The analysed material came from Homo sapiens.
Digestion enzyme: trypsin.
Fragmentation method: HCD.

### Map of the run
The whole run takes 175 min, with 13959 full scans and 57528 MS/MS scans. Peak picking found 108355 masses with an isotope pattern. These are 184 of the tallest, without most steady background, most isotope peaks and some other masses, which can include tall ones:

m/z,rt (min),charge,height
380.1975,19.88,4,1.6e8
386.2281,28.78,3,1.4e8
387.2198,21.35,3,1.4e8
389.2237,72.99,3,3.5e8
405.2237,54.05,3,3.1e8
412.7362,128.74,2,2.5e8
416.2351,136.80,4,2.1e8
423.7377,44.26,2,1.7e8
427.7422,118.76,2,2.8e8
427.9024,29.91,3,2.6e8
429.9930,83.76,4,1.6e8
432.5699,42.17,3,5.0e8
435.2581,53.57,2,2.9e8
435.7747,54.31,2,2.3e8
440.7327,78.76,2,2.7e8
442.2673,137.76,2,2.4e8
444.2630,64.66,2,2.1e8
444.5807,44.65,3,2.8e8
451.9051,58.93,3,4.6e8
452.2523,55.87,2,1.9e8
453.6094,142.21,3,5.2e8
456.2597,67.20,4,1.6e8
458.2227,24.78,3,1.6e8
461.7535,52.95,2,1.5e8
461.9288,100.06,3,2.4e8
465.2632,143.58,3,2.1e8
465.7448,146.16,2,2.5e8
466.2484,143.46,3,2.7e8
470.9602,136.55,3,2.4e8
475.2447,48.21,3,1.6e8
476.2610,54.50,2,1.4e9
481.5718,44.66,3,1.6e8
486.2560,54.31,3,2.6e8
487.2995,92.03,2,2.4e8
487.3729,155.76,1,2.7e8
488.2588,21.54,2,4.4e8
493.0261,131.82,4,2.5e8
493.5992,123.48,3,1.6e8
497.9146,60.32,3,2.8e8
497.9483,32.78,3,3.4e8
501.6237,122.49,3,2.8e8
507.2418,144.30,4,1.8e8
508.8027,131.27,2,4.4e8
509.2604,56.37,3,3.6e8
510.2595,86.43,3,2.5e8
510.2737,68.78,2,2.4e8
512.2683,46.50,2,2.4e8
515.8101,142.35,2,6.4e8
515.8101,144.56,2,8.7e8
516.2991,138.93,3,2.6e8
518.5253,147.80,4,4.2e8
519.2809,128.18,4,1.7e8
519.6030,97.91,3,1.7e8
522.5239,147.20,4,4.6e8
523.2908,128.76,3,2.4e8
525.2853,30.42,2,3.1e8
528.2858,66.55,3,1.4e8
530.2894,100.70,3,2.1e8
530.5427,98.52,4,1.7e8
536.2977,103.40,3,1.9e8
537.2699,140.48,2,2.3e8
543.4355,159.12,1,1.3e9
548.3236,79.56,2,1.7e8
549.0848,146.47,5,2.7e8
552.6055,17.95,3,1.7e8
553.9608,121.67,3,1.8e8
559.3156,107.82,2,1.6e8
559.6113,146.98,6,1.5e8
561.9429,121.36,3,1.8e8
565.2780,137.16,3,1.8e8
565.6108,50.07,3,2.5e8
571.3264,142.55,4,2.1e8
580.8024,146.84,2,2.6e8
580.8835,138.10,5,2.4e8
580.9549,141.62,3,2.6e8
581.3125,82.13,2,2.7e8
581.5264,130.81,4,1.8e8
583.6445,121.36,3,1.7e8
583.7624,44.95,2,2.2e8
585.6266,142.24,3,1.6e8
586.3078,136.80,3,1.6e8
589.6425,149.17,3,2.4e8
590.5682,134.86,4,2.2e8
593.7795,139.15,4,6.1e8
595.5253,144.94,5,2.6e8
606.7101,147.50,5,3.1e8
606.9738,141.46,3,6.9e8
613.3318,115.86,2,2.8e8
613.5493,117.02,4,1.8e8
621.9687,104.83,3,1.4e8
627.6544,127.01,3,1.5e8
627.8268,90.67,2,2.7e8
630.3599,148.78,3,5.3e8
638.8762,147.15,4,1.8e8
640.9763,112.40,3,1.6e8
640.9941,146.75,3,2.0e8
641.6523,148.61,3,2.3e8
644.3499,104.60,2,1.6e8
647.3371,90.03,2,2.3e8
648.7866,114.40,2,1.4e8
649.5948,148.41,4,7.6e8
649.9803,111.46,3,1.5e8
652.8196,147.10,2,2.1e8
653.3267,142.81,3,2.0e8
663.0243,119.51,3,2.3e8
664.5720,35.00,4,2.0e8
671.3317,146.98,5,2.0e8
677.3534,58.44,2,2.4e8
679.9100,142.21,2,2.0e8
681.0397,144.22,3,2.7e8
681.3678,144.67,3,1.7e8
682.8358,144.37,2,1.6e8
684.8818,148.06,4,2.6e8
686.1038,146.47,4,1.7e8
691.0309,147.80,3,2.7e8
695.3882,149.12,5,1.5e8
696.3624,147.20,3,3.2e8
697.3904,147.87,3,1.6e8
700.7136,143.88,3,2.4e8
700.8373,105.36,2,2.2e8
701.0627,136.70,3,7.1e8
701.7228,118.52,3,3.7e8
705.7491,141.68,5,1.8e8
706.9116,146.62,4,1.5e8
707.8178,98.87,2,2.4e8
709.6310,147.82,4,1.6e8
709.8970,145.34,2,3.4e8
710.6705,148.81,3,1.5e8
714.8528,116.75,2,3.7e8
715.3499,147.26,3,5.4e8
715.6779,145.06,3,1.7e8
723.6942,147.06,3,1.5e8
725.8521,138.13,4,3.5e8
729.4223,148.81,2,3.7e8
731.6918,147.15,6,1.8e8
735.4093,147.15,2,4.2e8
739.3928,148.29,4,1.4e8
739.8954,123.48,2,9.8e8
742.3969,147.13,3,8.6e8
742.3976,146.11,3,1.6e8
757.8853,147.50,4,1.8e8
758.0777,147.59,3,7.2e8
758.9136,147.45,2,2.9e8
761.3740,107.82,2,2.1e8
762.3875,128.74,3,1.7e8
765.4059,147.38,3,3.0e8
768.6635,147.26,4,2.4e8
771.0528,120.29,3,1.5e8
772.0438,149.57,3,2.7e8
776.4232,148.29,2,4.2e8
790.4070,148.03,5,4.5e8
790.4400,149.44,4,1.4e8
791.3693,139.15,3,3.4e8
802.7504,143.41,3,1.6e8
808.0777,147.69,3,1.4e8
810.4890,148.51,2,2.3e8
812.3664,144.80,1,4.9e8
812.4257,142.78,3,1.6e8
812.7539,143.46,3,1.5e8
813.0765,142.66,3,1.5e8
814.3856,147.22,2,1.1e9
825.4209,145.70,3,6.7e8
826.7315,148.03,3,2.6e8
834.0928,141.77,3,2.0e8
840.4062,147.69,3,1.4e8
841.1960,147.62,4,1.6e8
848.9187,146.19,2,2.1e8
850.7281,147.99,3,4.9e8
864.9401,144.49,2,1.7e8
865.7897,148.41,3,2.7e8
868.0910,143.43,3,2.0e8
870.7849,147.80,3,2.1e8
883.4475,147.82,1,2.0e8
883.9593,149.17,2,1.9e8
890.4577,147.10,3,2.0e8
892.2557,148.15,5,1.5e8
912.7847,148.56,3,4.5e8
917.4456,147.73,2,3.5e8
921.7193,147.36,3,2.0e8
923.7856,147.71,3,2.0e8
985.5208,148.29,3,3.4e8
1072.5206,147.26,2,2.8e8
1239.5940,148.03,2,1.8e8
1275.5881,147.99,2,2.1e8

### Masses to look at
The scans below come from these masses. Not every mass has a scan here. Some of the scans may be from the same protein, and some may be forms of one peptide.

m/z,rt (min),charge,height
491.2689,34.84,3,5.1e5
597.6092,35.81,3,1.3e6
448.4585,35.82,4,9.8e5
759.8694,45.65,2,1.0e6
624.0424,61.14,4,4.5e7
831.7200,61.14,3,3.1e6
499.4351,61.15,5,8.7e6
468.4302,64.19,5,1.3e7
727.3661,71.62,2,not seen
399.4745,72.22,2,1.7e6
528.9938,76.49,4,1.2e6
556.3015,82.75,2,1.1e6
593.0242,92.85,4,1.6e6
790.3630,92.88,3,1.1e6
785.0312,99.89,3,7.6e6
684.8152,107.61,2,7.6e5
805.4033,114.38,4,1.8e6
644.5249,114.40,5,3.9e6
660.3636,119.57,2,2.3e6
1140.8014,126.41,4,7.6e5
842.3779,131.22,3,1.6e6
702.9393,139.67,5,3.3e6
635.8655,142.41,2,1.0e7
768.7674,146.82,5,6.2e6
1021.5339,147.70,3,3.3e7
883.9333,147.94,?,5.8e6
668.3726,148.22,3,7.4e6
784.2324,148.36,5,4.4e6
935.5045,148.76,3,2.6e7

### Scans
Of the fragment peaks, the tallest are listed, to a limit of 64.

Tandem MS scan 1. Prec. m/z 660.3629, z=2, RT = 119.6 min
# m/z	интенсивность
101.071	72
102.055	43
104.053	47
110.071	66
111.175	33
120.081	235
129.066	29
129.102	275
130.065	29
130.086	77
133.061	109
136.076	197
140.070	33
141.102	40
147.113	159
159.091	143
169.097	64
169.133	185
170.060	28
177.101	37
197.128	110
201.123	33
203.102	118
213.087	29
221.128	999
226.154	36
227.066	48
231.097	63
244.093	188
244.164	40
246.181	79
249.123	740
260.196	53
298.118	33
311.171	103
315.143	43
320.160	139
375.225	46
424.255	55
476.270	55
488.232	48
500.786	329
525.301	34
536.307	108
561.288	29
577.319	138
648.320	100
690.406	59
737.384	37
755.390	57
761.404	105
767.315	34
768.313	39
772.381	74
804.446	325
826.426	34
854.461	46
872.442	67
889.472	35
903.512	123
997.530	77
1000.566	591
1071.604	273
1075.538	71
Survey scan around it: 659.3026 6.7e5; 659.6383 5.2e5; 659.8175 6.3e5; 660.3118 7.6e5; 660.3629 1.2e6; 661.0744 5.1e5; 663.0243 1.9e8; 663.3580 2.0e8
Peptide candidates:
1. TFAPVNITTEVK	99%
Protein: Elongation factor 1-alpha 2 (EEF1A2, Q05639)
Annotated peaks:
a2	221.13
b2	249.12
y9	1000.57
y9^2	500.79
y7	804.45
y1-H2O	129.10
y10	1071.60
Imm-F	120.08
internal-PV-CO	169.13
y1	147.11
b3	320.16
y5	577.32
y8	903.51
internal-TT	203.10
internal-PV	197.13
y10^2	536.31
internal-PVN	311.17
y2	246.18
y1-NH3	130.09
internal-AP	169.10
internal-TE	231.10
y6	690.41
y4	476.27
internal-PVNI	424.26
y3	375.23
Imm-E	102.06
internal-AP-CO	141.10
internal-PVNIT	525.30
internal-TE-H2O	213.09

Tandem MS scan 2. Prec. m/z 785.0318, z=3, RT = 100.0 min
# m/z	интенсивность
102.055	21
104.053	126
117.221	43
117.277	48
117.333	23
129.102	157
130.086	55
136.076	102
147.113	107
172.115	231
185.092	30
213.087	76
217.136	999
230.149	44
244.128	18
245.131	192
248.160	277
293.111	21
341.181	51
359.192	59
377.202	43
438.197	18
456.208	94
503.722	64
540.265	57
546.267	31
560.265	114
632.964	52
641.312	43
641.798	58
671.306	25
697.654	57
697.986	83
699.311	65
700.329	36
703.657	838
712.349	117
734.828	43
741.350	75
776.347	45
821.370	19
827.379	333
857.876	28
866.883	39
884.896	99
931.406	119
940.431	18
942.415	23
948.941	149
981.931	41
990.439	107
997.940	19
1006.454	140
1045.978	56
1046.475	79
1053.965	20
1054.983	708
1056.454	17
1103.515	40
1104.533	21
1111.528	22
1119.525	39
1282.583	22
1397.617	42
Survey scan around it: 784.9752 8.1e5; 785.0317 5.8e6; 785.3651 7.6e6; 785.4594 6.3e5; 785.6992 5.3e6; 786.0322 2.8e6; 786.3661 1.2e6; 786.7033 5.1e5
Peptide candidates:
1. MLPDKDC(cam)RYALYDATYETK	99%
Protein: Cofilin-1 (CFL1, P23528)
Annotated peaks:
a2	217.14
y17^3	703.66
y17^2	1054.98
y7	827.38
y2	248.16
b2	245.13
y1-H2O	129.10
y15^2	948.94
y16^2	1006.45
Imm-M	104.05
y6	712.35
y8	990.44
y1	147.11
Imm-Y	136.08
y14^2	884.90
internal-PDKD	456.21
y17-NH3^2	1046.48
internal-PD	213.09
y18^3	741.35
y3-H2O	359.19
y4	540.27
y17-H2O^2	1045.98
y1-NH3	130.09
internal-PDK	341.18
y2-H2O	230.15
y3	377.20
y5	641.31
y9	1103.52
b6	700.33
internal-PD-CO	185.09
y16^3	671.31
y18^2	1111.53
internal-YE	293.11
Imm-E	102.06
y16-NH3^2	997.94
b13^2	821.37
internal-DK	244.13
y15-NH3^2	940.43

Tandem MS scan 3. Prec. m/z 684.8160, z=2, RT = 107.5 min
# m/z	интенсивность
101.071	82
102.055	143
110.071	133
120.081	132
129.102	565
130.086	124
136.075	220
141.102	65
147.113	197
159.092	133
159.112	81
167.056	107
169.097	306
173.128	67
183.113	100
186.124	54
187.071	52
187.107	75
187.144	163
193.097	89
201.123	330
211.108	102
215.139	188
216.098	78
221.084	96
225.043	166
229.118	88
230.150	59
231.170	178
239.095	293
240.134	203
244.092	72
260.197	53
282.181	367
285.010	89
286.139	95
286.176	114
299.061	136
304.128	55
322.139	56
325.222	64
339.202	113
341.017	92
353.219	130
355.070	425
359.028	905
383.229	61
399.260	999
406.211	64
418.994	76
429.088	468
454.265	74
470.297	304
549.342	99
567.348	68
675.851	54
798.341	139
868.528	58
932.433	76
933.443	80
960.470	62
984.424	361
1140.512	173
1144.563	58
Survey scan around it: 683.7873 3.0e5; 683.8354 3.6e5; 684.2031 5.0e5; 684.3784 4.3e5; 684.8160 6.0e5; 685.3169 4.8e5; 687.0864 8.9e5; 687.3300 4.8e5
Peptide candidates:
1. EVGVWDNYC(cam)VK	99%
Protein: T-complex protein 1 subunit zeta (CCT6A, P40227)
Annotated peaks:
y1-H2O	129.10
y7	984.42
a2	201.12
Imm-Y	136.08
y1	147.11
y9	1140.51
a1	102.06
y6	798.34
Imm-W	159.09
y1-NH3	130.09
b2-H2O	211.11
b3	286.14
b2	229.12
y3	406.21

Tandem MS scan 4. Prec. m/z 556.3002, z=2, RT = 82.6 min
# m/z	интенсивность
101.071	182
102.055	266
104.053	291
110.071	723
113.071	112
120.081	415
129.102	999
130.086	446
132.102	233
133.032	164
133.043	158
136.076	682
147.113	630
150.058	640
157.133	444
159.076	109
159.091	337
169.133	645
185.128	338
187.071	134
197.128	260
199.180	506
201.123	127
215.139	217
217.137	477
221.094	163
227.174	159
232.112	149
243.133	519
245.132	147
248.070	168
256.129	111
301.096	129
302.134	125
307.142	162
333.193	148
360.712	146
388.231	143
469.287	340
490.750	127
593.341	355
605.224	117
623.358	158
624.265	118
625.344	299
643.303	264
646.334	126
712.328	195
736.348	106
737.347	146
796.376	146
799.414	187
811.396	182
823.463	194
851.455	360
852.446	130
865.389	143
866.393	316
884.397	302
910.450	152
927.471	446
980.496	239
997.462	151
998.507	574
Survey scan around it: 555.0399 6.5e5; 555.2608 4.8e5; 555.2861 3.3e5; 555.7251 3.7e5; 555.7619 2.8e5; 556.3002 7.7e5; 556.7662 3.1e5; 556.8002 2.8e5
Peptide candidates:
1. IAQRPGPMEL	99%
Protein: Myocardin-related transcription factor B (MRTFB, Q9ULH7) (or a close relative)
Annotated peaks:
y9	998.51
y2-H2O	243.13
y8	927.47
a2	157.13
b8	851.46
b4	469.29
b2	185.13
Imm-M	104.05
Imm-E	102.06
b9	980.50
y1	132.10
a8	823.46
y7	799.41
Imm-Q	101.07
b6	623.36
y8-NH3	910.45
b7^2	360.71
b9^2	490.75

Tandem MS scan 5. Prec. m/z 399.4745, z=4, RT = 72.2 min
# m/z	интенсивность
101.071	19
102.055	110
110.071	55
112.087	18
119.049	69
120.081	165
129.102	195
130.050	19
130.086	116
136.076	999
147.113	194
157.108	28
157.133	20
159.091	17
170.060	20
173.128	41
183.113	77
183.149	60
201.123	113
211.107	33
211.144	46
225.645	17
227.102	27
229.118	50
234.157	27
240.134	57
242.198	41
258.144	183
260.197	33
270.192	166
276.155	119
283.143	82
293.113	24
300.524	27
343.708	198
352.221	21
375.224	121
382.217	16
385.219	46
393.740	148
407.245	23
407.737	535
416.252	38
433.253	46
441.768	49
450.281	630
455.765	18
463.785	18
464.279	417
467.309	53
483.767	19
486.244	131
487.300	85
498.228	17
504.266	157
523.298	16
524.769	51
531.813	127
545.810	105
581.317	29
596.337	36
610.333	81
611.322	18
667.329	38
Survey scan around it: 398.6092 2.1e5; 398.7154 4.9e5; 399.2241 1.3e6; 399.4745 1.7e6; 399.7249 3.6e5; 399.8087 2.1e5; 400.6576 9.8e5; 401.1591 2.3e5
Peptide candidates:
1. RLYPRQIYEVEK selected as M+1	99%
Protein: Large ribosomal subunit protein uL1m (MRPL1, Q9BYD6)
Annotated peaks:
Imm-Y	136.08
b6^2	407.74
b7^2	464.28
b5^2	343.71
y1-H2O	129.10
y1	147.11
y2-H2O	258.14
b2	270.19
y4	504.27
y3	375.22
y2	276.16
y1-NH3	130.09
internal-EV-CO	201.12
Imm-E	102.06
b8^2	545.81
b9^2	610.33
internal-EV	229.12
b3	433.25
a2	242.20
y5	667.33
internal-EV-H2O	211.11
y9^2	581.32
internal-YE	293.11
Imm-Q	101.07
Imm-R-NH3	112.09
b7-NH3^2	455.77
internal-PRQ	382.22

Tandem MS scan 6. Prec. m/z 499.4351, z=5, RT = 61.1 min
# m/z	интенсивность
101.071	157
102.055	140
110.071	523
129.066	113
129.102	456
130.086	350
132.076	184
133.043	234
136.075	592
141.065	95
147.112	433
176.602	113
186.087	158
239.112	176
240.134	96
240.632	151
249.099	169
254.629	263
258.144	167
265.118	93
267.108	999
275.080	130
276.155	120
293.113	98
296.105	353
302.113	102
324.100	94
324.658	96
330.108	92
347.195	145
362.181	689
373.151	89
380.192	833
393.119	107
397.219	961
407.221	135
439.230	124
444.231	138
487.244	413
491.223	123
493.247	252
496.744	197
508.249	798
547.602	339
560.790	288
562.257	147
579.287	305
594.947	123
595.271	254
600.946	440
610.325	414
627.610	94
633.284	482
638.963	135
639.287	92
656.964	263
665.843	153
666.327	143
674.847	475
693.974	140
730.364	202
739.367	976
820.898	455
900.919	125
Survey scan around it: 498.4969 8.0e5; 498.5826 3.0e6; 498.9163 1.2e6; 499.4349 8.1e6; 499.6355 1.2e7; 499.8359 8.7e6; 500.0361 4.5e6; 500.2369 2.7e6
Peptide candidates:
1. HELQANC(cam)YEEVKDRC(cam)TLAEK	99%
Protein: Cofilin-1 (CFL1, P23528)
Annotated peaks:
b2	267.11
y12^2	739.37
b3	380.19
b4	508.25
b3-H2O	362.18
Imm-Y	136.08
Imm-H	110.07
y11^2	674.85
y1-H2O	129.10
y13^2	820.90
y14^3	600.95
y1	147.11
y10^2	610.33
internal-C(cam)Y-CO	296.11
y1-NH3	130.09
y13^3	547.60
b5	579.29
y9^2	560.79
b4^2	254.63
y12^3	493.25
Imm-C(cam)	133.04
y12-H2O^2	730.36
y8^2	496.74
a2	239.11
b2-H2O	249.10
y2-H2O	258.14
internal-AN	186.09
Imm-Q	101.07
y11-H2O^2	665.84
b5-NH3	562.26
y3	347.20
y11-NH3^2	666.33
Imm-E	102.06
y10^3	407.22
y15^3	638.96
internal-NC(cam)	275.08
y14^2	900.92
y7^2	439.23
b4-NH3	491.22
y2	276.16
internal-YE	293.11
internal-C(cam)Y	324.10
internal-YE-CO	265.12

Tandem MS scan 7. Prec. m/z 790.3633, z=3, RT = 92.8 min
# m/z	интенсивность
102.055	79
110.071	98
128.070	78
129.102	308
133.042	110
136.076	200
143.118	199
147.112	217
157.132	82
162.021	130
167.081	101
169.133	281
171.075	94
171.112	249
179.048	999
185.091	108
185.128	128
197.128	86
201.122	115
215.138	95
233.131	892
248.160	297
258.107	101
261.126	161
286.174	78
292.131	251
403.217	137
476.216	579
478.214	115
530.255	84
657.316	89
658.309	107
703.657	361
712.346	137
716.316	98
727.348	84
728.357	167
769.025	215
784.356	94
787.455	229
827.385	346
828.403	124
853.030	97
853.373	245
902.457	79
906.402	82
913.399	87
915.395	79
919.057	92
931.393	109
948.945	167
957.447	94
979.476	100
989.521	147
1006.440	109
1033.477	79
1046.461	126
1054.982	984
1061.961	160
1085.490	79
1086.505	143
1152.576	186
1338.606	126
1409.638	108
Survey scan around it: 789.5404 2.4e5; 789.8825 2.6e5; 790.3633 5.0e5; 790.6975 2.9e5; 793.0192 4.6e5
Compared with scan 2, this peptide measures about 15.99 Da heavier. The peaks in common include that scan's y1, y2, y6, y7, y15^2, y16^2, y17^2 and y17^3. Moved by the same mass: that scan's b2 to 261.13, b6 to 716.32.
Peptide candidates:
1. M(ox)LPDKDC(cam)RYALYDATYETK	90%
Protein: Cofilin-1 (CFL1, P23528)
Annotated peaks:
y17^2	1054.98
a2	233.13
y17^3	703.66
y7	827.39
y1-H2O	129.10
y2	248.16
y1	147.11
p-CH4SO^3	769.03
Imm-Y	136.08
y15^2	948.95
b2	261.13
y9-NH3	1086.51
y6	712.35
y17-NH3^2	1046.46
Imm-C(cam)	133.04
y16^2	1006.44
b6	716.32
p-H2O^3	784.36
b2-CH4SO	197.13
b15-H2O^2	906.40
Imm-E	102.06

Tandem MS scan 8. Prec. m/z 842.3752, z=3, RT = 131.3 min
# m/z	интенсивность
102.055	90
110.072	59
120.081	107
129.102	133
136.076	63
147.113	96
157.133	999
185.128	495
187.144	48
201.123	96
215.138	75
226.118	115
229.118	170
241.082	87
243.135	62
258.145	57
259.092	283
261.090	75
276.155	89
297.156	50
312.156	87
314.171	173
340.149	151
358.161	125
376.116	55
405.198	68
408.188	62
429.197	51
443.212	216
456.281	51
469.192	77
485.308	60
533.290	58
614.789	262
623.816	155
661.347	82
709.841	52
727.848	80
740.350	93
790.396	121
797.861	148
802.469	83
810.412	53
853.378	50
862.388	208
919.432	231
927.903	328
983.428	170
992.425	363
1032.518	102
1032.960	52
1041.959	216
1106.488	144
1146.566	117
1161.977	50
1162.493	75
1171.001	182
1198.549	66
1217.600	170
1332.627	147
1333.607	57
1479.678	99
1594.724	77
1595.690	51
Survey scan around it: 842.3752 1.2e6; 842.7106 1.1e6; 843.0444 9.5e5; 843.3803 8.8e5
Peptide candidates:
1. AIEEVEMEDFDANIEEQKEEK	99%
Protein: YLP motif-containing protein 1 (YLPM1, P49750)
Annotated peaks:
a2	157.13
b2	185.13
y16^2	992.43
y15^2	927.90
internal-EE	259.09
y7	919.43
b4	443.21
y17^2	1041.96
y14^2	862.39
y19^2	1171.00
b3	314.17
y10	1217.60
internal-EV	229.12
y16-H2O^2	983.43
internal-EEV-H2O	340.15
y13^2	797.86
y11	1332.63
y18^2	1106.49
y1-H2O	129.10
internal-EEV	358.16
y6	790.40
y9	1146.57
Imm-F	120.08
y8	1032.52
y12	1479.68
y1	147.11
internal-EV-CO	201.12
y12^2	740.35
Imm-E	102.06
y2	276.16
internal-EE-H2O	241.08
y5	661.35
y13	1594.72
internal-EM	261.09
y19-NH3^2	1162.49
internal-IE-CO	215.14
y3	405.20
internal-IE	243.14
y4	533.29
y2-H2O	258.15
internal-MED	376.12
y17-H2O^2	1032.96
y14-H2O^2	853.38

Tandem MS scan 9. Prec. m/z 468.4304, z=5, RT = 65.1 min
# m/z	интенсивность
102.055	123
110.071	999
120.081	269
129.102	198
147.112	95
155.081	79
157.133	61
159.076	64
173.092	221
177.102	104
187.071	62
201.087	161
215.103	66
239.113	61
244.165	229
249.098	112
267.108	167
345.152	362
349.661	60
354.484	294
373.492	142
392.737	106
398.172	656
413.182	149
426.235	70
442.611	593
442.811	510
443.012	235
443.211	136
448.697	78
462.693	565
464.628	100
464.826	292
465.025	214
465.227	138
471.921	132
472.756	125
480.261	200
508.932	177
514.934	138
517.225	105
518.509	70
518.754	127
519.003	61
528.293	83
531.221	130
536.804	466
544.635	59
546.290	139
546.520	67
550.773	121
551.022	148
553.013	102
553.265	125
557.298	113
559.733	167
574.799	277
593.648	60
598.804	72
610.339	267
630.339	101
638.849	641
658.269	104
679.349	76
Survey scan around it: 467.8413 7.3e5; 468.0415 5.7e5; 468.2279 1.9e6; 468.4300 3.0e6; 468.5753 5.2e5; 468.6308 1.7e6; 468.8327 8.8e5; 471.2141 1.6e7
Peptide candidates: no confident match

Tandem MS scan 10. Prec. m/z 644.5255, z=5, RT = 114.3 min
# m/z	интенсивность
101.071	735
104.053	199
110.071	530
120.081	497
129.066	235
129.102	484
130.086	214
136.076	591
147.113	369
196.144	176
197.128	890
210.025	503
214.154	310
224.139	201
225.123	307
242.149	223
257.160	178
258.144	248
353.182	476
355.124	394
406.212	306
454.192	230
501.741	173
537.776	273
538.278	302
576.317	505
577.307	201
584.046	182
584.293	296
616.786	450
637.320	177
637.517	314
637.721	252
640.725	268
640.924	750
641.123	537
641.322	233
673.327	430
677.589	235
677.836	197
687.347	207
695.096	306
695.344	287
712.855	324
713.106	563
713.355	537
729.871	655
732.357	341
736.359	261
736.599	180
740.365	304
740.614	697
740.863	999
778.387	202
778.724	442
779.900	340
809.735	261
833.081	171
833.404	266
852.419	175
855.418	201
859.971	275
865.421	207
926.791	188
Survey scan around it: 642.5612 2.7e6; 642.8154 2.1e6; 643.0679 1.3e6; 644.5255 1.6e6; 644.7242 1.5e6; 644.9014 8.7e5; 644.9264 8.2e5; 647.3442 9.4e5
Peptide candidates:
1. QLQAAAAHWQQHQQHRVGFQYQGIMQK selected as M+1	60%
Protein: YLP motif-containing protein 1 (YLPM1, P49750), if the peptide is right
Annotated peaks:
b13-H2O^2	740.86
p-NH3^5	640.92
a1	101.07
Imm-Y	136.08
p-NH3^5 iso1	641.12
Imm-H	110.07
y5	576.32
Imm-F	120.08
y1-H2O	129.10
b3-NH3	353.18
y1	147.11
a2	214.15
b2-NH3	225.12
y3	406.21
p-H2O^5	640.73
y19^3	809.74
y2-NH3	258.14
y11-NH3^2	641.32
b2	242.15
y1-NH3	130.09
y6-NH3	687.35
y20^3	855.42
b2-H2O	224.14
Imm-M	104.05
y2-H2O	257.16

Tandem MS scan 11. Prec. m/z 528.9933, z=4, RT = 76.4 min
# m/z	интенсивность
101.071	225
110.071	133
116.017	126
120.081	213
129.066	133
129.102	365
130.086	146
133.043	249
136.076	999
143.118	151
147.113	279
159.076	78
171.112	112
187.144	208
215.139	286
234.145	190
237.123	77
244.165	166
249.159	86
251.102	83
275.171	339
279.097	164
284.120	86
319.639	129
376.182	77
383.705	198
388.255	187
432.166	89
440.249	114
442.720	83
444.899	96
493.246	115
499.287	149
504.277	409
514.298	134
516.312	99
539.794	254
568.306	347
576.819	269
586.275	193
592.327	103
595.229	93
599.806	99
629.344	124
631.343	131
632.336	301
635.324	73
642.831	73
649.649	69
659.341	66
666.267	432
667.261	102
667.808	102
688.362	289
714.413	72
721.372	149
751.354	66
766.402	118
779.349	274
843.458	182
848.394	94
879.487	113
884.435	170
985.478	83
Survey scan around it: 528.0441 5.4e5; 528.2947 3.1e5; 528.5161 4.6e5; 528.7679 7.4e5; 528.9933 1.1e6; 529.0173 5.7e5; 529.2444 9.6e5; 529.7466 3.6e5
Peptide candidates:
1. DC(cam)RYALYDATYETKESK	99%
Protein: Cofilin-1 (CFL1, P23528) (or a close relative)
Annotated peaks:
Imm-Y	136.08
b5	666.27
y1-H2O	129.10
y1	147.11
b6	779.35
Imm-C(cam)	133.04
y10^2	586.28
y2	234.15
y7	884.44
y6	721.37
y1-NH3	130.09
y8^2	493.25
y5	592.33
y11^2	667.81
b4	595.23
b3	432.17
y7^2	442.72
y8	985.48
y13-NH3^2	751.35

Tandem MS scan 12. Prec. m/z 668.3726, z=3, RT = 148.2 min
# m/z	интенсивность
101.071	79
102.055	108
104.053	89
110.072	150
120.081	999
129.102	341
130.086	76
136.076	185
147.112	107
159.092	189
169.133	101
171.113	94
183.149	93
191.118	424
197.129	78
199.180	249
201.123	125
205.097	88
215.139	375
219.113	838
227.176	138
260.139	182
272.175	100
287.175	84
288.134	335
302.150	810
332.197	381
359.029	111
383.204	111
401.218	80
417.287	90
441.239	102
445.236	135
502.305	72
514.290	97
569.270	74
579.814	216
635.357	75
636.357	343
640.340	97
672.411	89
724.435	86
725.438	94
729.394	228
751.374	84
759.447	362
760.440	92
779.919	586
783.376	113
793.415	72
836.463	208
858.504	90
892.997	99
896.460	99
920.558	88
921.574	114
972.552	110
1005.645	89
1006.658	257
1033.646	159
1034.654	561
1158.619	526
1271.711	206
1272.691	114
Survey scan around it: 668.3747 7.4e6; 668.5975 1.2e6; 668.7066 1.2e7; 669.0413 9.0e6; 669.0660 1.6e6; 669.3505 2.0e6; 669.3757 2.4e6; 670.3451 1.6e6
Peptide candidates:
1. FALITWIGENVSGLQRAK	99%
Protein: Coactosin-like protein (COTL1, Q14019)
Annotated peaks:
Imm-F	120.08
b2	219.11
y14^2	779.92
y11	1158.62
a2	191.12
b3	332.20
internal-IT	215.14
y7	759.45
y12^2	636.36
y1-H2O	129.10
internal-TW	288.13
internal-LI-CO	199.18
y13^2	729.39
y11^2	579.81
y15^2	836.46
y12	1271.71
Imm-W	159.09
internal-TW-CO	260.14
internal-LI	227.18
y2-NH3	201.12
internal-ITW-H2O	383.20
y9	972.55
Imm-E	102.06
y1	147.11
y16^2	893.00
internal-IG	171.11
y8	858.50
y6	672.41
internal-ITW	401.22
Imm-Q	101.07
internal-IT-H2O	197.13
y1-NH3	130.09
y4	502.31

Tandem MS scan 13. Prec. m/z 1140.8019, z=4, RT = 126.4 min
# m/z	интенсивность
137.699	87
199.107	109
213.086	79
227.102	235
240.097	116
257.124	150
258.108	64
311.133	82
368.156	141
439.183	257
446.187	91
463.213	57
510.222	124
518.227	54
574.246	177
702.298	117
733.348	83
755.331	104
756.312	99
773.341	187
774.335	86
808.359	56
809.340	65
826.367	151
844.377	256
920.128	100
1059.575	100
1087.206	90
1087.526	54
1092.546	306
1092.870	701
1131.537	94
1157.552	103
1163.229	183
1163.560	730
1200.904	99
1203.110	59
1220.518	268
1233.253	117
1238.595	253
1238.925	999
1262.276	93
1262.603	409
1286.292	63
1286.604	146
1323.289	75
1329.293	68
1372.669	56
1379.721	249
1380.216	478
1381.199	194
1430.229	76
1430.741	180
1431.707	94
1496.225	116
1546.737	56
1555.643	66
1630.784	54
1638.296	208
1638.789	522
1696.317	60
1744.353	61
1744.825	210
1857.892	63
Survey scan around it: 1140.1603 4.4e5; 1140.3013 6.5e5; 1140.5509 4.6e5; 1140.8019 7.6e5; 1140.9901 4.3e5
Peptide candidates:
1. STEQQQAAPEPDPSTMTPQEQQQYWYRQHLLSLQ(deam)QRTK selected as M+2	15%
2. STEQQQAAPEPDPSTMTPQEQ(deam)QQYWYRQHLLSLQQRTK selected as M+2	10%
3. STEQQQAAPEPDPSTMTPQEQQQYWYRQHLLSLQQ(deam)RTK selected as M+2	10%
4. STEQQQAAPEPDPSTMTPQEQQ(deam)QYWYRQHLLSLQQRTK selected as M+2	10%
Protein: YLP motif-containing protein 1 (YLPM1, P49750), if the peptide is right
Annotated peaks (top candidate):
y30^3	1238.93
y28^3	1163.56
y26^3	1092.87
y26^2	1638.79
y21^2	1380.22
y31^3	1262.60
b8	844.38
internal-PE	227.10
y28^2	1744.83
b7	773.34
y22^2	1430.74
b5	574.25
b8-H2O	826.37
internal-QQ	257.12
b31^3	1233.25
b6	702.30
y23^2	1496.23
internal-EQ-H2O	240.10
internal-TP	199.11
b7-H2O	755.33
b7-NH3	756.31
b4	446.19
internal-PD	213.09
internal-EQ	258.11
y32^3	1286.29
y30^2	1857.89
y27^2	1696.32
y18^2	1203.11
y24^2	1546.74
internal-PSTMT	518.23

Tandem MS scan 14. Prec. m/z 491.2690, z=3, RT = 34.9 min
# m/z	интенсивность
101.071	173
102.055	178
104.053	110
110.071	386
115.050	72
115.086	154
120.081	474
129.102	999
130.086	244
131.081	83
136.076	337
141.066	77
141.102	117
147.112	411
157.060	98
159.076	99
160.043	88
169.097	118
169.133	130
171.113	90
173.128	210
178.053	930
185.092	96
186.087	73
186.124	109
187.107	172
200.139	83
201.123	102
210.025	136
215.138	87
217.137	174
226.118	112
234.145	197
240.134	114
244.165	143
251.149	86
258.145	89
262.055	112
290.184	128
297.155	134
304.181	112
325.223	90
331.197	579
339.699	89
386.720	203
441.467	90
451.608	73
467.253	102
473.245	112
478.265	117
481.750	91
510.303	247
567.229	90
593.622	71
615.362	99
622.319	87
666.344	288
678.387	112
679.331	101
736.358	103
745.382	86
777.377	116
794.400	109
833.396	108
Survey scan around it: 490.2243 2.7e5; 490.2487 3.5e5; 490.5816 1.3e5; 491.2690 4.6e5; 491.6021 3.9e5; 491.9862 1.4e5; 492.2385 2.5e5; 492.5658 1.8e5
Peptide candidates:
1. ANKPVPAQSTFPSK	99%
Protein: YLP motif-containing protein 1 (YLPM1, P49750)
Annotated peaks:
y1-H2O	129.10
y3	331.20
Imm-F	120.08
y1	147.11
y6	666.34
b5	510.30
y1-NH3	130.09
y2	234.15
Imm-Q	101.07
b3-NH3	297.16
y4	478.27
y7-NH3	777.38
b7	678.39
b6^2	304.18
y7	794.40
y9^2	481.75
internal-KPV	325.22
b7^2	339.70
b2	186.09

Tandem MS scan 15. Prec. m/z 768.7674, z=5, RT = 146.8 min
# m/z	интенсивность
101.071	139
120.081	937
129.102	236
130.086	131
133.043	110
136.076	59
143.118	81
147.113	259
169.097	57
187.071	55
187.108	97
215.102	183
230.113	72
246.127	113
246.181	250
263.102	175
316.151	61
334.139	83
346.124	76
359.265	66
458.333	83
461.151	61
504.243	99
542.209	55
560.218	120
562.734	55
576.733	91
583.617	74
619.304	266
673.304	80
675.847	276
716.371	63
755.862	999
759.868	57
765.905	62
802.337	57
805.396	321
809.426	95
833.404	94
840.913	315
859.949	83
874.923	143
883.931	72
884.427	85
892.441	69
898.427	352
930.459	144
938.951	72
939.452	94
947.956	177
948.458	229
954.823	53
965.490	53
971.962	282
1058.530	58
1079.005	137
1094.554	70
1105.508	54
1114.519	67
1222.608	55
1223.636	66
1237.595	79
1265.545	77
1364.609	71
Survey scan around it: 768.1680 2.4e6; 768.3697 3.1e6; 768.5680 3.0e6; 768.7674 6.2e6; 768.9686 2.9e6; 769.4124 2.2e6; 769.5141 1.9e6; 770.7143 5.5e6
Peptide candidates:
1. VDTEDIEKKPESFFTQFDAVC(cam)LTC(cam)C(cam)SRDVIVK selected as M+3	98%
Protein: SUMO-activating enzyme subunit 1 (SAE1, Q9UBE0)
Annotated peaks:
y12^2	755.86
Imm-F	120.08
y15^2	898.43
y13^2	805.40
y14^2	840.91
y16^2	971.96
y11^2	675.85
y10^2	619.30
y1	147.11
y2	246.18
y1-H2O	129.10
b16^2 iso1	948.46
b2	215.10
b16^2	947.96
internal-FD	263.10
b15-H2O^2	874.92
Imm-Q	101.07
b18^2	1079.01
y1-NH3	130.09
b5	560.22
Imm-C(cam)	133.04
y12^3	504.24
a2	187.11
b14^2	833.40
b16-H2O^2 iso1	939.45
b15^2 iso1	884.43
internal-FDA	334.14
y4	458.33
b6	673.30
y10	1237.60
internal-DTE	346.12
b15^2	883.93
internal-TQ	230.11
b16-H2O^2	938.95
b19^2	1114.52
y3	359.27
internal-DTED	461.15
b3	316.15
b9	1058.53
b13^2	759.87
internal-DA	187.07
b5-H2O	542.21
b19-H2O^2	1105.51

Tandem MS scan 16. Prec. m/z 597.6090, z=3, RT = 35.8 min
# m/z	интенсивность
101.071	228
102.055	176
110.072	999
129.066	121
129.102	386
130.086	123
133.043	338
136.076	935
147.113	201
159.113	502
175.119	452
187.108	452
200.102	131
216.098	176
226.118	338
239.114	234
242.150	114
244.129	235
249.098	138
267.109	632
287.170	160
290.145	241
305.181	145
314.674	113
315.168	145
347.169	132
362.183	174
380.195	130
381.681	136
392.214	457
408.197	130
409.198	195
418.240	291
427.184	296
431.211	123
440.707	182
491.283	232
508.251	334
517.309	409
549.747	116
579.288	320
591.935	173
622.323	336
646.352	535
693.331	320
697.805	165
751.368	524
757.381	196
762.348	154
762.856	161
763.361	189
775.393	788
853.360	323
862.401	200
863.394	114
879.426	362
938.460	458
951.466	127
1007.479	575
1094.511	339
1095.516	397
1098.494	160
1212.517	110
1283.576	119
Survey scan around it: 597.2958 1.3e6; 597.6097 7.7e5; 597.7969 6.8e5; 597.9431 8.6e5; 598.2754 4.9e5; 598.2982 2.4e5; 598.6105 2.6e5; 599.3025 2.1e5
Relative to scan 6, this peptide measures about 702.33 Da lighter. Shared peaks include that scan's b2, b3, b4 and b5. Shifted by that mass, divided by the ion's charge: scan 6's y14^2 to 549.75 (y8^2 here).
Peptide candidates:
1. HELQANC(cam)YEEVKDR	99%
Protein: Cofilin-1 (CFL1, P23528)
Annotated peaks:
Imm-H	110.07
Imm-Y	136.08
y6	775.39
b2	267.11
y5	646.35
y7	938.46
y1	175.12
y4	517.31
Imm-C(cam)	133.04
b4	508.25
b7	853.36
b6	693.33
b5	579.29
b7^2	427.18
y3	418.24
y2	290.15
internal-KD	244.13
a2	239.11
Imm-Q	101.07
y6-H2O	757.38
y12^2 iso1	763.36
Imm-E	102.06
b3-H2O	362.18
p-NH3^3	591.94
y11-NH3^2	697.81
y12^2	762.86
y8	1098.49
y5-NH3^2	315.17
b2-H2O	249.10
b6^2	347.17
internal-QA	200.10
b3	380.20
y10	1283.58
y8^2	549.75
internal-LQ	242.15
y5-H2O^2	314.67

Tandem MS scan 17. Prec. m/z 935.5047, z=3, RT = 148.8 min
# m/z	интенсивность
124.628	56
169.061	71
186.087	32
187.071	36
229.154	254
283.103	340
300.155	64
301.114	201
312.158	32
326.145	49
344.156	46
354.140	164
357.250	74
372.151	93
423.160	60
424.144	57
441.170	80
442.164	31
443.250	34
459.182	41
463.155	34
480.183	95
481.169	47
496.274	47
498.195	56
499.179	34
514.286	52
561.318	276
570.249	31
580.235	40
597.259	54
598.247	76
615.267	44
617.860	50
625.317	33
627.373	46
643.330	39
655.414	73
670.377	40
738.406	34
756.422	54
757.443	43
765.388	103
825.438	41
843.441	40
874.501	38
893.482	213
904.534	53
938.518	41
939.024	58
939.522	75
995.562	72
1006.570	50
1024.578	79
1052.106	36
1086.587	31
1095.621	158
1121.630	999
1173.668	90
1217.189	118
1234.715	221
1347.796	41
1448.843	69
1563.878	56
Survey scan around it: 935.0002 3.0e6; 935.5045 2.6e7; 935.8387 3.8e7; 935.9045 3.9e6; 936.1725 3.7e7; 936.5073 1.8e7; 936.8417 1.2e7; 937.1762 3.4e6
Peptide candidates:
1. EGNASGVSLLEALDTILPPTRPTDKPL	99%
Protein: Elongation factor 1-alpha 2 (EEF1A2, Q05639)
Annotated peaks:
y10	1121.63
b3-H2O	283.10
y10^2	561.32
y2	229.15
y11	1234.72
b3	301.11
b4-H2O	354.14
y20^2	1095.62
y23^2	1217.19
b4	372.15
y22^2	1173.67
b5-H2O	441.17
y9	1024.58
b7-NH3	598.25
y17^2 iso1	939.52
y3	357.25
y18^2	995.56
b2-H2O	169.06
y13	1448.84
internal-ALD	300.16
y17^2	939.02
y14	1563.88
b6-H2O	498.20
b7-H2O	597.26
y9-H2O	1006.57
y11^2	617.86
a4	344.16
b7	615.27
b5	459.18
y12	1347.80
y6	670.38
y16^2	874.50
y19^2	1052.11
b2	187.07
internal-SLLE	443.25
b6-NH3	499.18
internal-NA	186.09

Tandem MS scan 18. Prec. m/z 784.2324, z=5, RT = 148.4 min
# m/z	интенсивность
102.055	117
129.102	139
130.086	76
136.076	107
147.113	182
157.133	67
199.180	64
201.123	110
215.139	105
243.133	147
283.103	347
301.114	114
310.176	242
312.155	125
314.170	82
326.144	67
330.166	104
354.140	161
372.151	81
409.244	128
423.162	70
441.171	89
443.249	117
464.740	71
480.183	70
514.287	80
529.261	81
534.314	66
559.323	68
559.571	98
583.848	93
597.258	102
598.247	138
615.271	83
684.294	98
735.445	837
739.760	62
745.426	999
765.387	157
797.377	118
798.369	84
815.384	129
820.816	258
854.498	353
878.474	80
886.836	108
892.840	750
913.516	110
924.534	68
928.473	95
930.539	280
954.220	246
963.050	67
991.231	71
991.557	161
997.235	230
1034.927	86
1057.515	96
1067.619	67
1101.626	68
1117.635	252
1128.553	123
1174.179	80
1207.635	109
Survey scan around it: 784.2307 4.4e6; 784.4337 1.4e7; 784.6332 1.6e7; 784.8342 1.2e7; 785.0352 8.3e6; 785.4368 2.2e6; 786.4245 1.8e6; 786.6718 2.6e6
Compared with scan 17, the neutral mass is about 1112.63 Da heavier. Recurring here: that scan's b3, b4 and b7. Moved by the same mass, divided by the ion's charge: scan 17's y10^2 to 1117.64 (y19^2 here), y11^2 to 1174.18 (y20^2 here).
Peptide candidates:
1. EGNASGVSLLEALDTILPPTRPTDKPLRLPLQDVYK	90%
Protein: Elongation factor 1-alpha 2 (EEF1A2, Q05639)
Annotated peaks:
y19^3	745.43
y12^2	735.45
y23^3	892.84
y22^3	854.50
b3-H2O	283.10
y24^3	930.54
y21^3	820.82
y19^2	1117.64
y25^3	954.22
y2	310.18
y26^3	997.24
y1	147.11
b4-H2O	354.14
internal-LE	243.13
y1-H2O	129.10
b7-NH3	598.25
b9	815.38
y3	409.24
internal-LDT-H2O	312.16
b12	1128.55
b9-H2O	797.38
internal-SLLE	443.25
a1	102.06
b3	301.11
internal-SL	201.12
Imm-Y	136.08
internal-TI	215.14
internal-LDT	330.17
b7-H2O	597.26
b8-H2O	684.29
b11	1057.52
b10	928.47
b5-H2O	441.17
y27^3	1034.93
b9-NH3	798.37
b7	615.27
internal-LEA	314.17
b4	372.15
y20^2	1174.18
y1-NH3	130.09
y29^3	1101.63

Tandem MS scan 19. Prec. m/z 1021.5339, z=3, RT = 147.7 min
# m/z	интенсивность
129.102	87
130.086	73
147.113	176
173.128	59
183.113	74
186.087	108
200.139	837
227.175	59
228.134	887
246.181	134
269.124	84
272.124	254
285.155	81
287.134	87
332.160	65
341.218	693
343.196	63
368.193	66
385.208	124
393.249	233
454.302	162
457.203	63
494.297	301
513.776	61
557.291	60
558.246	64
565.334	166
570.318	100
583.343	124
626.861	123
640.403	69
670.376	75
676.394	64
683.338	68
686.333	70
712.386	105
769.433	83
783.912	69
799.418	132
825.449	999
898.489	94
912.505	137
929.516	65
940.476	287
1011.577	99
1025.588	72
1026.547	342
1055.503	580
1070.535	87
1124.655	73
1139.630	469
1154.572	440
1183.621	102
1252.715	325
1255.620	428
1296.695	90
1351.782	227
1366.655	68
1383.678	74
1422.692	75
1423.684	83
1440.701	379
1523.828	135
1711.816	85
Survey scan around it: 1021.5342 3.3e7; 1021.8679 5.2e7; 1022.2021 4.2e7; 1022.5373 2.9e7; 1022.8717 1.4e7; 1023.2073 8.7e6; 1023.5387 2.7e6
Peptide candidates:
1. NIILEEGKEILVGDVGQTVDDPYATFVK	99%
Protein: Cofilin-1 (CFL1, P23528)
Annotated peaks:
y7	825.45
b2	228.13
a2	200.14
b3	341.22
y9	1055.50
b10	1139.63
y10	1154.57
y11	1255.62
y13	1440.70
b9	1026.55
b11	1252.72
y4	494.30
y8	940.48
internal-VGD	272.12
y3	393.25
b12	1351.78
y1	147.11
y5	565.33
b4	454.30
b14	1523.83
y2	246.18
b5	583.34
internal-LVGD	385.21
b11^2	626.86
internal-GQ	186.09
b6	712.39
b10^2	570.32
y1-H2O	129.10
internal-GQT	287.13
y16	1711.82
internal-GQT-H2O	269.12
y13-NH3	1423.68
internal-VGQ	285.16
y13-H2O	1422.69
y12	1383.68
y1-NH3	130.09
y12-H2O^2	683.34
y12-NH3	1366.66
internal-PYA	332.16
b12^2	676.39
b9^2	513.78
internal-II	227.18

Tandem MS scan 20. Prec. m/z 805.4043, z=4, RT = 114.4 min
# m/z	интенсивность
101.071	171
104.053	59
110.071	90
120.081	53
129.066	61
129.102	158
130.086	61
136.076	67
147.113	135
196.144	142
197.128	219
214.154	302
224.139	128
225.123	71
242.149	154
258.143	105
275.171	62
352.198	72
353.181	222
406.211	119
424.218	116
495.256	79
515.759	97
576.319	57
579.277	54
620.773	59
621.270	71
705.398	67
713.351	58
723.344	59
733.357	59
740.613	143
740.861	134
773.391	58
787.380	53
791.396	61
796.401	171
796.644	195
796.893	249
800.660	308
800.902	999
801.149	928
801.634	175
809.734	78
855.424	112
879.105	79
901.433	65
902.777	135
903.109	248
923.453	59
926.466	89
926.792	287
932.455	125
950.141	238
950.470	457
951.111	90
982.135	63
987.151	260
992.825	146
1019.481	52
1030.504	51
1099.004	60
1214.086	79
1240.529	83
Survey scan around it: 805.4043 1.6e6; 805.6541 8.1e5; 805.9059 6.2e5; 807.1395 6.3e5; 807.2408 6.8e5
Peptide candidates:
1. QLQAAAAHWQQHQQHRVGFQYQGIMQK selected as M+1	98%
Protein: YLP motif-containing protein 1 (YLPM1, P49750)
Annotated peaks:
p-NH3^4	800.90
p-NH3^4 iso1	801.15
y24^3 iso1	950.47
p-H2O^4	800.66
a2	214.15
y23^3 iso1	926.79
y22^3 iso1	903.11
y24^3	950.14
b3-NH3	353.18
a1	101.07
y13^2	796.40
y1-H2O	129.10
b2	242.15
y25^3	992.83
y22^3	902.78
y1	147.11
b13-H2O^2	740.86
b2-H2O	224.14
y3	406.21
b4-NH3	424.22
y20^3	855.42
y2-NH3	258.14
Imm-H	110.07
y23^3	926.47
y19^2	1214.09
b5-NH3	495.26
y21^3	879.11
y19^3	809.73
b3-H2O	352.20
b2-NH3	225.12
Imm-Y	136.08
y2	275.17
y1-NH3	130.09
Imm-M	104.05
b8-H2O	773.39
y5	576.32
Imm-F	120.08
y26^3	1030.50

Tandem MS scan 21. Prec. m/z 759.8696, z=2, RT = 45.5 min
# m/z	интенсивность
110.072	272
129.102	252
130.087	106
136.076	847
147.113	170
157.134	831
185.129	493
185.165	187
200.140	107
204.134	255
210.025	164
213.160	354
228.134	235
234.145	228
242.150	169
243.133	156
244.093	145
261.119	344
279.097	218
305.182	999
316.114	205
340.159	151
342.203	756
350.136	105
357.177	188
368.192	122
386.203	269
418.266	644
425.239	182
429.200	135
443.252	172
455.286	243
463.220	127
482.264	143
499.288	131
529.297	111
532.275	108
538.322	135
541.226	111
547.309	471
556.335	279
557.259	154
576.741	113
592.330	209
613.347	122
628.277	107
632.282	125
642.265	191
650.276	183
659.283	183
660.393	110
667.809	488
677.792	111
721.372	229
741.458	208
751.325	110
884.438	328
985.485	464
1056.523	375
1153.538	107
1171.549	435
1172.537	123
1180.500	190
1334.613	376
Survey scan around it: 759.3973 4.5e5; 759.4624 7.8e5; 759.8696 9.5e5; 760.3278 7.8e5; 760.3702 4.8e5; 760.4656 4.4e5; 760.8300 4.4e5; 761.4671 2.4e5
Compared with scan 11, this peptide measures about 594.22 Da lighter. Shared peaks include that scan's y1, y2, y5, y6, y7, y8 and y11^2. Moved by the same mass: that scan's b6 to 185.13 (b2 here).
Peptide candidates:
1. ALYDATYETKESK	99%
Protein: Cofilin-1 (CFL1, P23528) (or a close relative)
Annotated peaks:
Imm-Y	136.08
a2	157.13
b2	185.13
y11^2	667.81
y8	985.49
y10	1171.55
y11	1334.61
y9	1056.52
y7	884.44
y1-H2O	129.10
y6	721.37
y2	234.15
y5	592.33
y1	147.11
b4	463.22
y10-H2O	1153.54
y1-NH3	130.09
internal-YDA	350.14

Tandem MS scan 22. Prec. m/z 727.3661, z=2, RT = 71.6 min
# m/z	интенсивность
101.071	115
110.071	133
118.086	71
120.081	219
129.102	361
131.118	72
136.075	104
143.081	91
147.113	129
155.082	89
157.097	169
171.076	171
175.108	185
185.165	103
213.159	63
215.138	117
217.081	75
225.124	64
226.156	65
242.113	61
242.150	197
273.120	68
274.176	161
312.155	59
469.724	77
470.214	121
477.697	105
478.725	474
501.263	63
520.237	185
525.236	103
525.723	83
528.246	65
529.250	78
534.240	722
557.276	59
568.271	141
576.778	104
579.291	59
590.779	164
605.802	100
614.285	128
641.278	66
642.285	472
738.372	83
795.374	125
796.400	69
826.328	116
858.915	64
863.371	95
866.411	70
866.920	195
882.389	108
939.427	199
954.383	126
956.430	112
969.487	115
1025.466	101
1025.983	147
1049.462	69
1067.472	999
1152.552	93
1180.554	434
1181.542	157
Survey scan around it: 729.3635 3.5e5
Peptide candidates:
1. IQAEHSESGQLVGV	99%
Protein: T-complex protein 1 subunit zeta (CCT6A, P40227)
Annotated peaks:
b10	1067.47
b10^2	534.24
b11	1180.55
b9	939.43
b2	242.15
y2	175.11
y2-H2O	157.10
b11^2	590.78
y3	274.18
Imm-H	110.07
b7	795.37
b9^2	470.21
Imm-Q	101.07
b8	882.39
internal-LV-CO	185.17
b10-H2O^2	525.24
b10-NH3^2	525.72
internal-SE	217.08
y1	118.09
b10-H2O	1049.46
internal-SGQ	273.12
b2-NH3	225.12
internal-LV	213.16
b5	579.29

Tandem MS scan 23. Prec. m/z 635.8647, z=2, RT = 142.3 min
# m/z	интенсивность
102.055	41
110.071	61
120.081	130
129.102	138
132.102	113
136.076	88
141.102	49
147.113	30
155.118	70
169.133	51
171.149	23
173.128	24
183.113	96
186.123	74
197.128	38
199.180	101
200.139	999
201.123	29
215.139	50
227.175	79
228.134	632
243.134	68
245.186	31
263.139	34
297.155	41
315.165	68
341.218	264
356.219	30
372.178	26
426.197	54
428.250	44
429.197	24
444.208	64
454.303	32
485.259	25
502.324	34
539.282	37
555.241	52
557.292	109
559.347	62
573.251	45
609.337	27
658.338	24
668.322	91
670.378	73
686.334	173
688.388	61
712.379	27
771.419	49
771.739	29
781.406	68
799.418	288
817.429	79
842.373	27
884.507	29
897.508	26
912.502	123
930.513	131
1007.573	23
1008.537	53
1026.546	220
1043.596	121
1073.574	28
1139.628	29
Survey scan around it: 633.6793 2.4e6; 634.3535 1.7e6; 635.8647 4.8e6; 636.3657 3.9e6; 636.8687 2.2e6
Compared with scan 19, this peptide measures about 1791.87 Da lighter. The peaks in common include scan 19's b2, b3, b4, b9 and b10.
Peptide candidates:
1. NIILEEGKEIL	99%
Protein: Cofilin-1 (CFL1, P23528)
Annotated peaks:
a2	200.14
b2	228.13
y7-H2O	799.42
b3	341.22
b9	1026.55
y8	930.51
y8-H2O	912.50
y9	1043.60
y1	132.10
y7	817.43
y2-H2O	227.18
internal-GK	186.12
y6-H2O	670.38
internal-LE	243.13
internal-EGK	315.17
internal-EEGK	444.21
y5	559.35
y6	688.39
b9-H2O	1008.54
internal-LE-CO	215.14
internal-GKEI	428.25
internal-EGK-H2O	297.16
Imm-E	102.06
y4	502.32
b4	454.30
y2	245.19
y3-H2O	356.22
b10	1139.63
internal-LEE	372.18
b8	897.51
internal-ILEE	485.26
internal-LEEG	429.20

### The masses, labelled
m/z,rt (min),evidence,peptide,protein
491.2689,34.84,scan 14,ANKPVPAQSTFPSK,YLPM1
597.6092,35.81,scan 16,HELQANC(cam)YEEVKDR,CFL1
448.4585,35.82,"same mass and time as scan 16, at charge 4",HELQANC(cam)YEEVKDR,CFL1
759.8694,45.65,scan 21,ALYDATYETKESK,CFL1 (or a close relative)
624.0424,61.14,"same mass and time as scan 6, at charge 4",HELQANC(cam)YEEVKDRC(cam)TLAEK,CFL1
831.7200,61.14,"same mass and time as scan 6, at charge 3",HELQANC(cam)YEEVKDRC(cam)TLAEK,CFL1
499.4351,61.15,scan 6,HELQANC(cam)YEEVKDRC(cam)TLAEK,CFL1
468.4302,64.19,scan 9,unknown,-
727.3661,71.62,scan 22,IQAEHSESGQLVGV,CCT6A
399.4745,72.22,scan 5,RLYPRQIYEVEK selected as M+1,MRPL1
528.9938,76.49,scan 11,DC(cam)RYALYDATYETKESK,CFL1 (or a close relative)
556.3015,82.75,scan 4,IAQRPGPMEL,MRTFB (or a close relative)
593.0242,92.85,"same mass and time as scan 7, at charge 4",M(ox)LPDKDC(cam)RYALYDATYETK,CFL1
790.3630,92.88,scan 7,M(ox)LPDKDC(cam)RYALYDATYETK,CFL1
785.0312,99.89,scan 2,MLPDKDC(cam)RYALYDATYETK,CFL1
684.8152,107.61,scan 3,EVGVWDNYC(cam)VK,CCT6A
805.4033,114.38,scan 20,QLQAAAAHWQQHQQHRVGFQYQGIMQK selected as M+1,YLPM1
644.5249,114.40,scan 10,QLQAAAAHWQQHQQHRVGFQYQGIMQK selected as M+1 (uncertain),"YLPM1, if the peptide is right"
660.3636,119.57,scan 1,TFAPVNITTEVK,EEF1A2
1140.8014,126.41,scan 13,STEQQQAAPEPDPSTMTPQEQQQYWYRQHLLSLQ(deam)QRTK selected as M+2 (only a guess),"YLPM1, if the peptide is right"
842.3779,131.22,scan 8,AIEEVEMEDFDANIEEQKEEK,YLPM1
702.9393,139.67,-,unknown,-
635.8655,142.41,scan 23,NIILEEGKEIL,CFL1
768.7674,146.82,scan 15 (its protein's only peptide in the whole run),VDTEDIEKKPESFFTQFDAVC(cam)LTC(cam)C(cam)SRDVIVK selected as M+3,SAE1 (rests on one peptide)
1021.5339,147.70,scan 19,NIILEEGKEILVGDVGQTVDDPYATFVK,CFL1
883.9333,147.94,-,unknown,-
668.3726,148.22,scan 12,FALITWIGENVSGLQRAK,COTL1
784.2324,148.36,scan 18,EGNASGVSLLEALDTILPPTRPTDKPLRLPLQDVYK,EEF1A2
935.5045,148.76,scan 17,EGNASGVSLLEALDTILPPTRPTDKPL,EEF1A2

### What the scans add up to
- Scans 1, 17 and 18: 3 peptides of Elongation factor 1-alpha 2 (EEF1A2, Q05639). These scans cover residues 220-255 and 279-290 of its 463 residues.
- Scans 2, 6, 7, 11, 16, 19, 21 and 23: 7 peptides of Cofilin-1 (CFL1, P23528). These scans cover residues 46-95 and 133-152 of its 166 residues. 2 of the peptides could also come from a close relative.
- Scans 3 and 22: 2 peptides of T-complex protein 1 subunit zeta (CCT6A, P40227). These scans cover residues 466-479 and 491-501 of its 531 residues.
- Scans 8, 14 and 20: 3 peptides of YLP motif-containing protein 1 (YLPM1, P49750). These scans cover residues 382-408, 948-961 and 2007-2027 of its 2146 residues. Scans 10 and 13 may belong here too.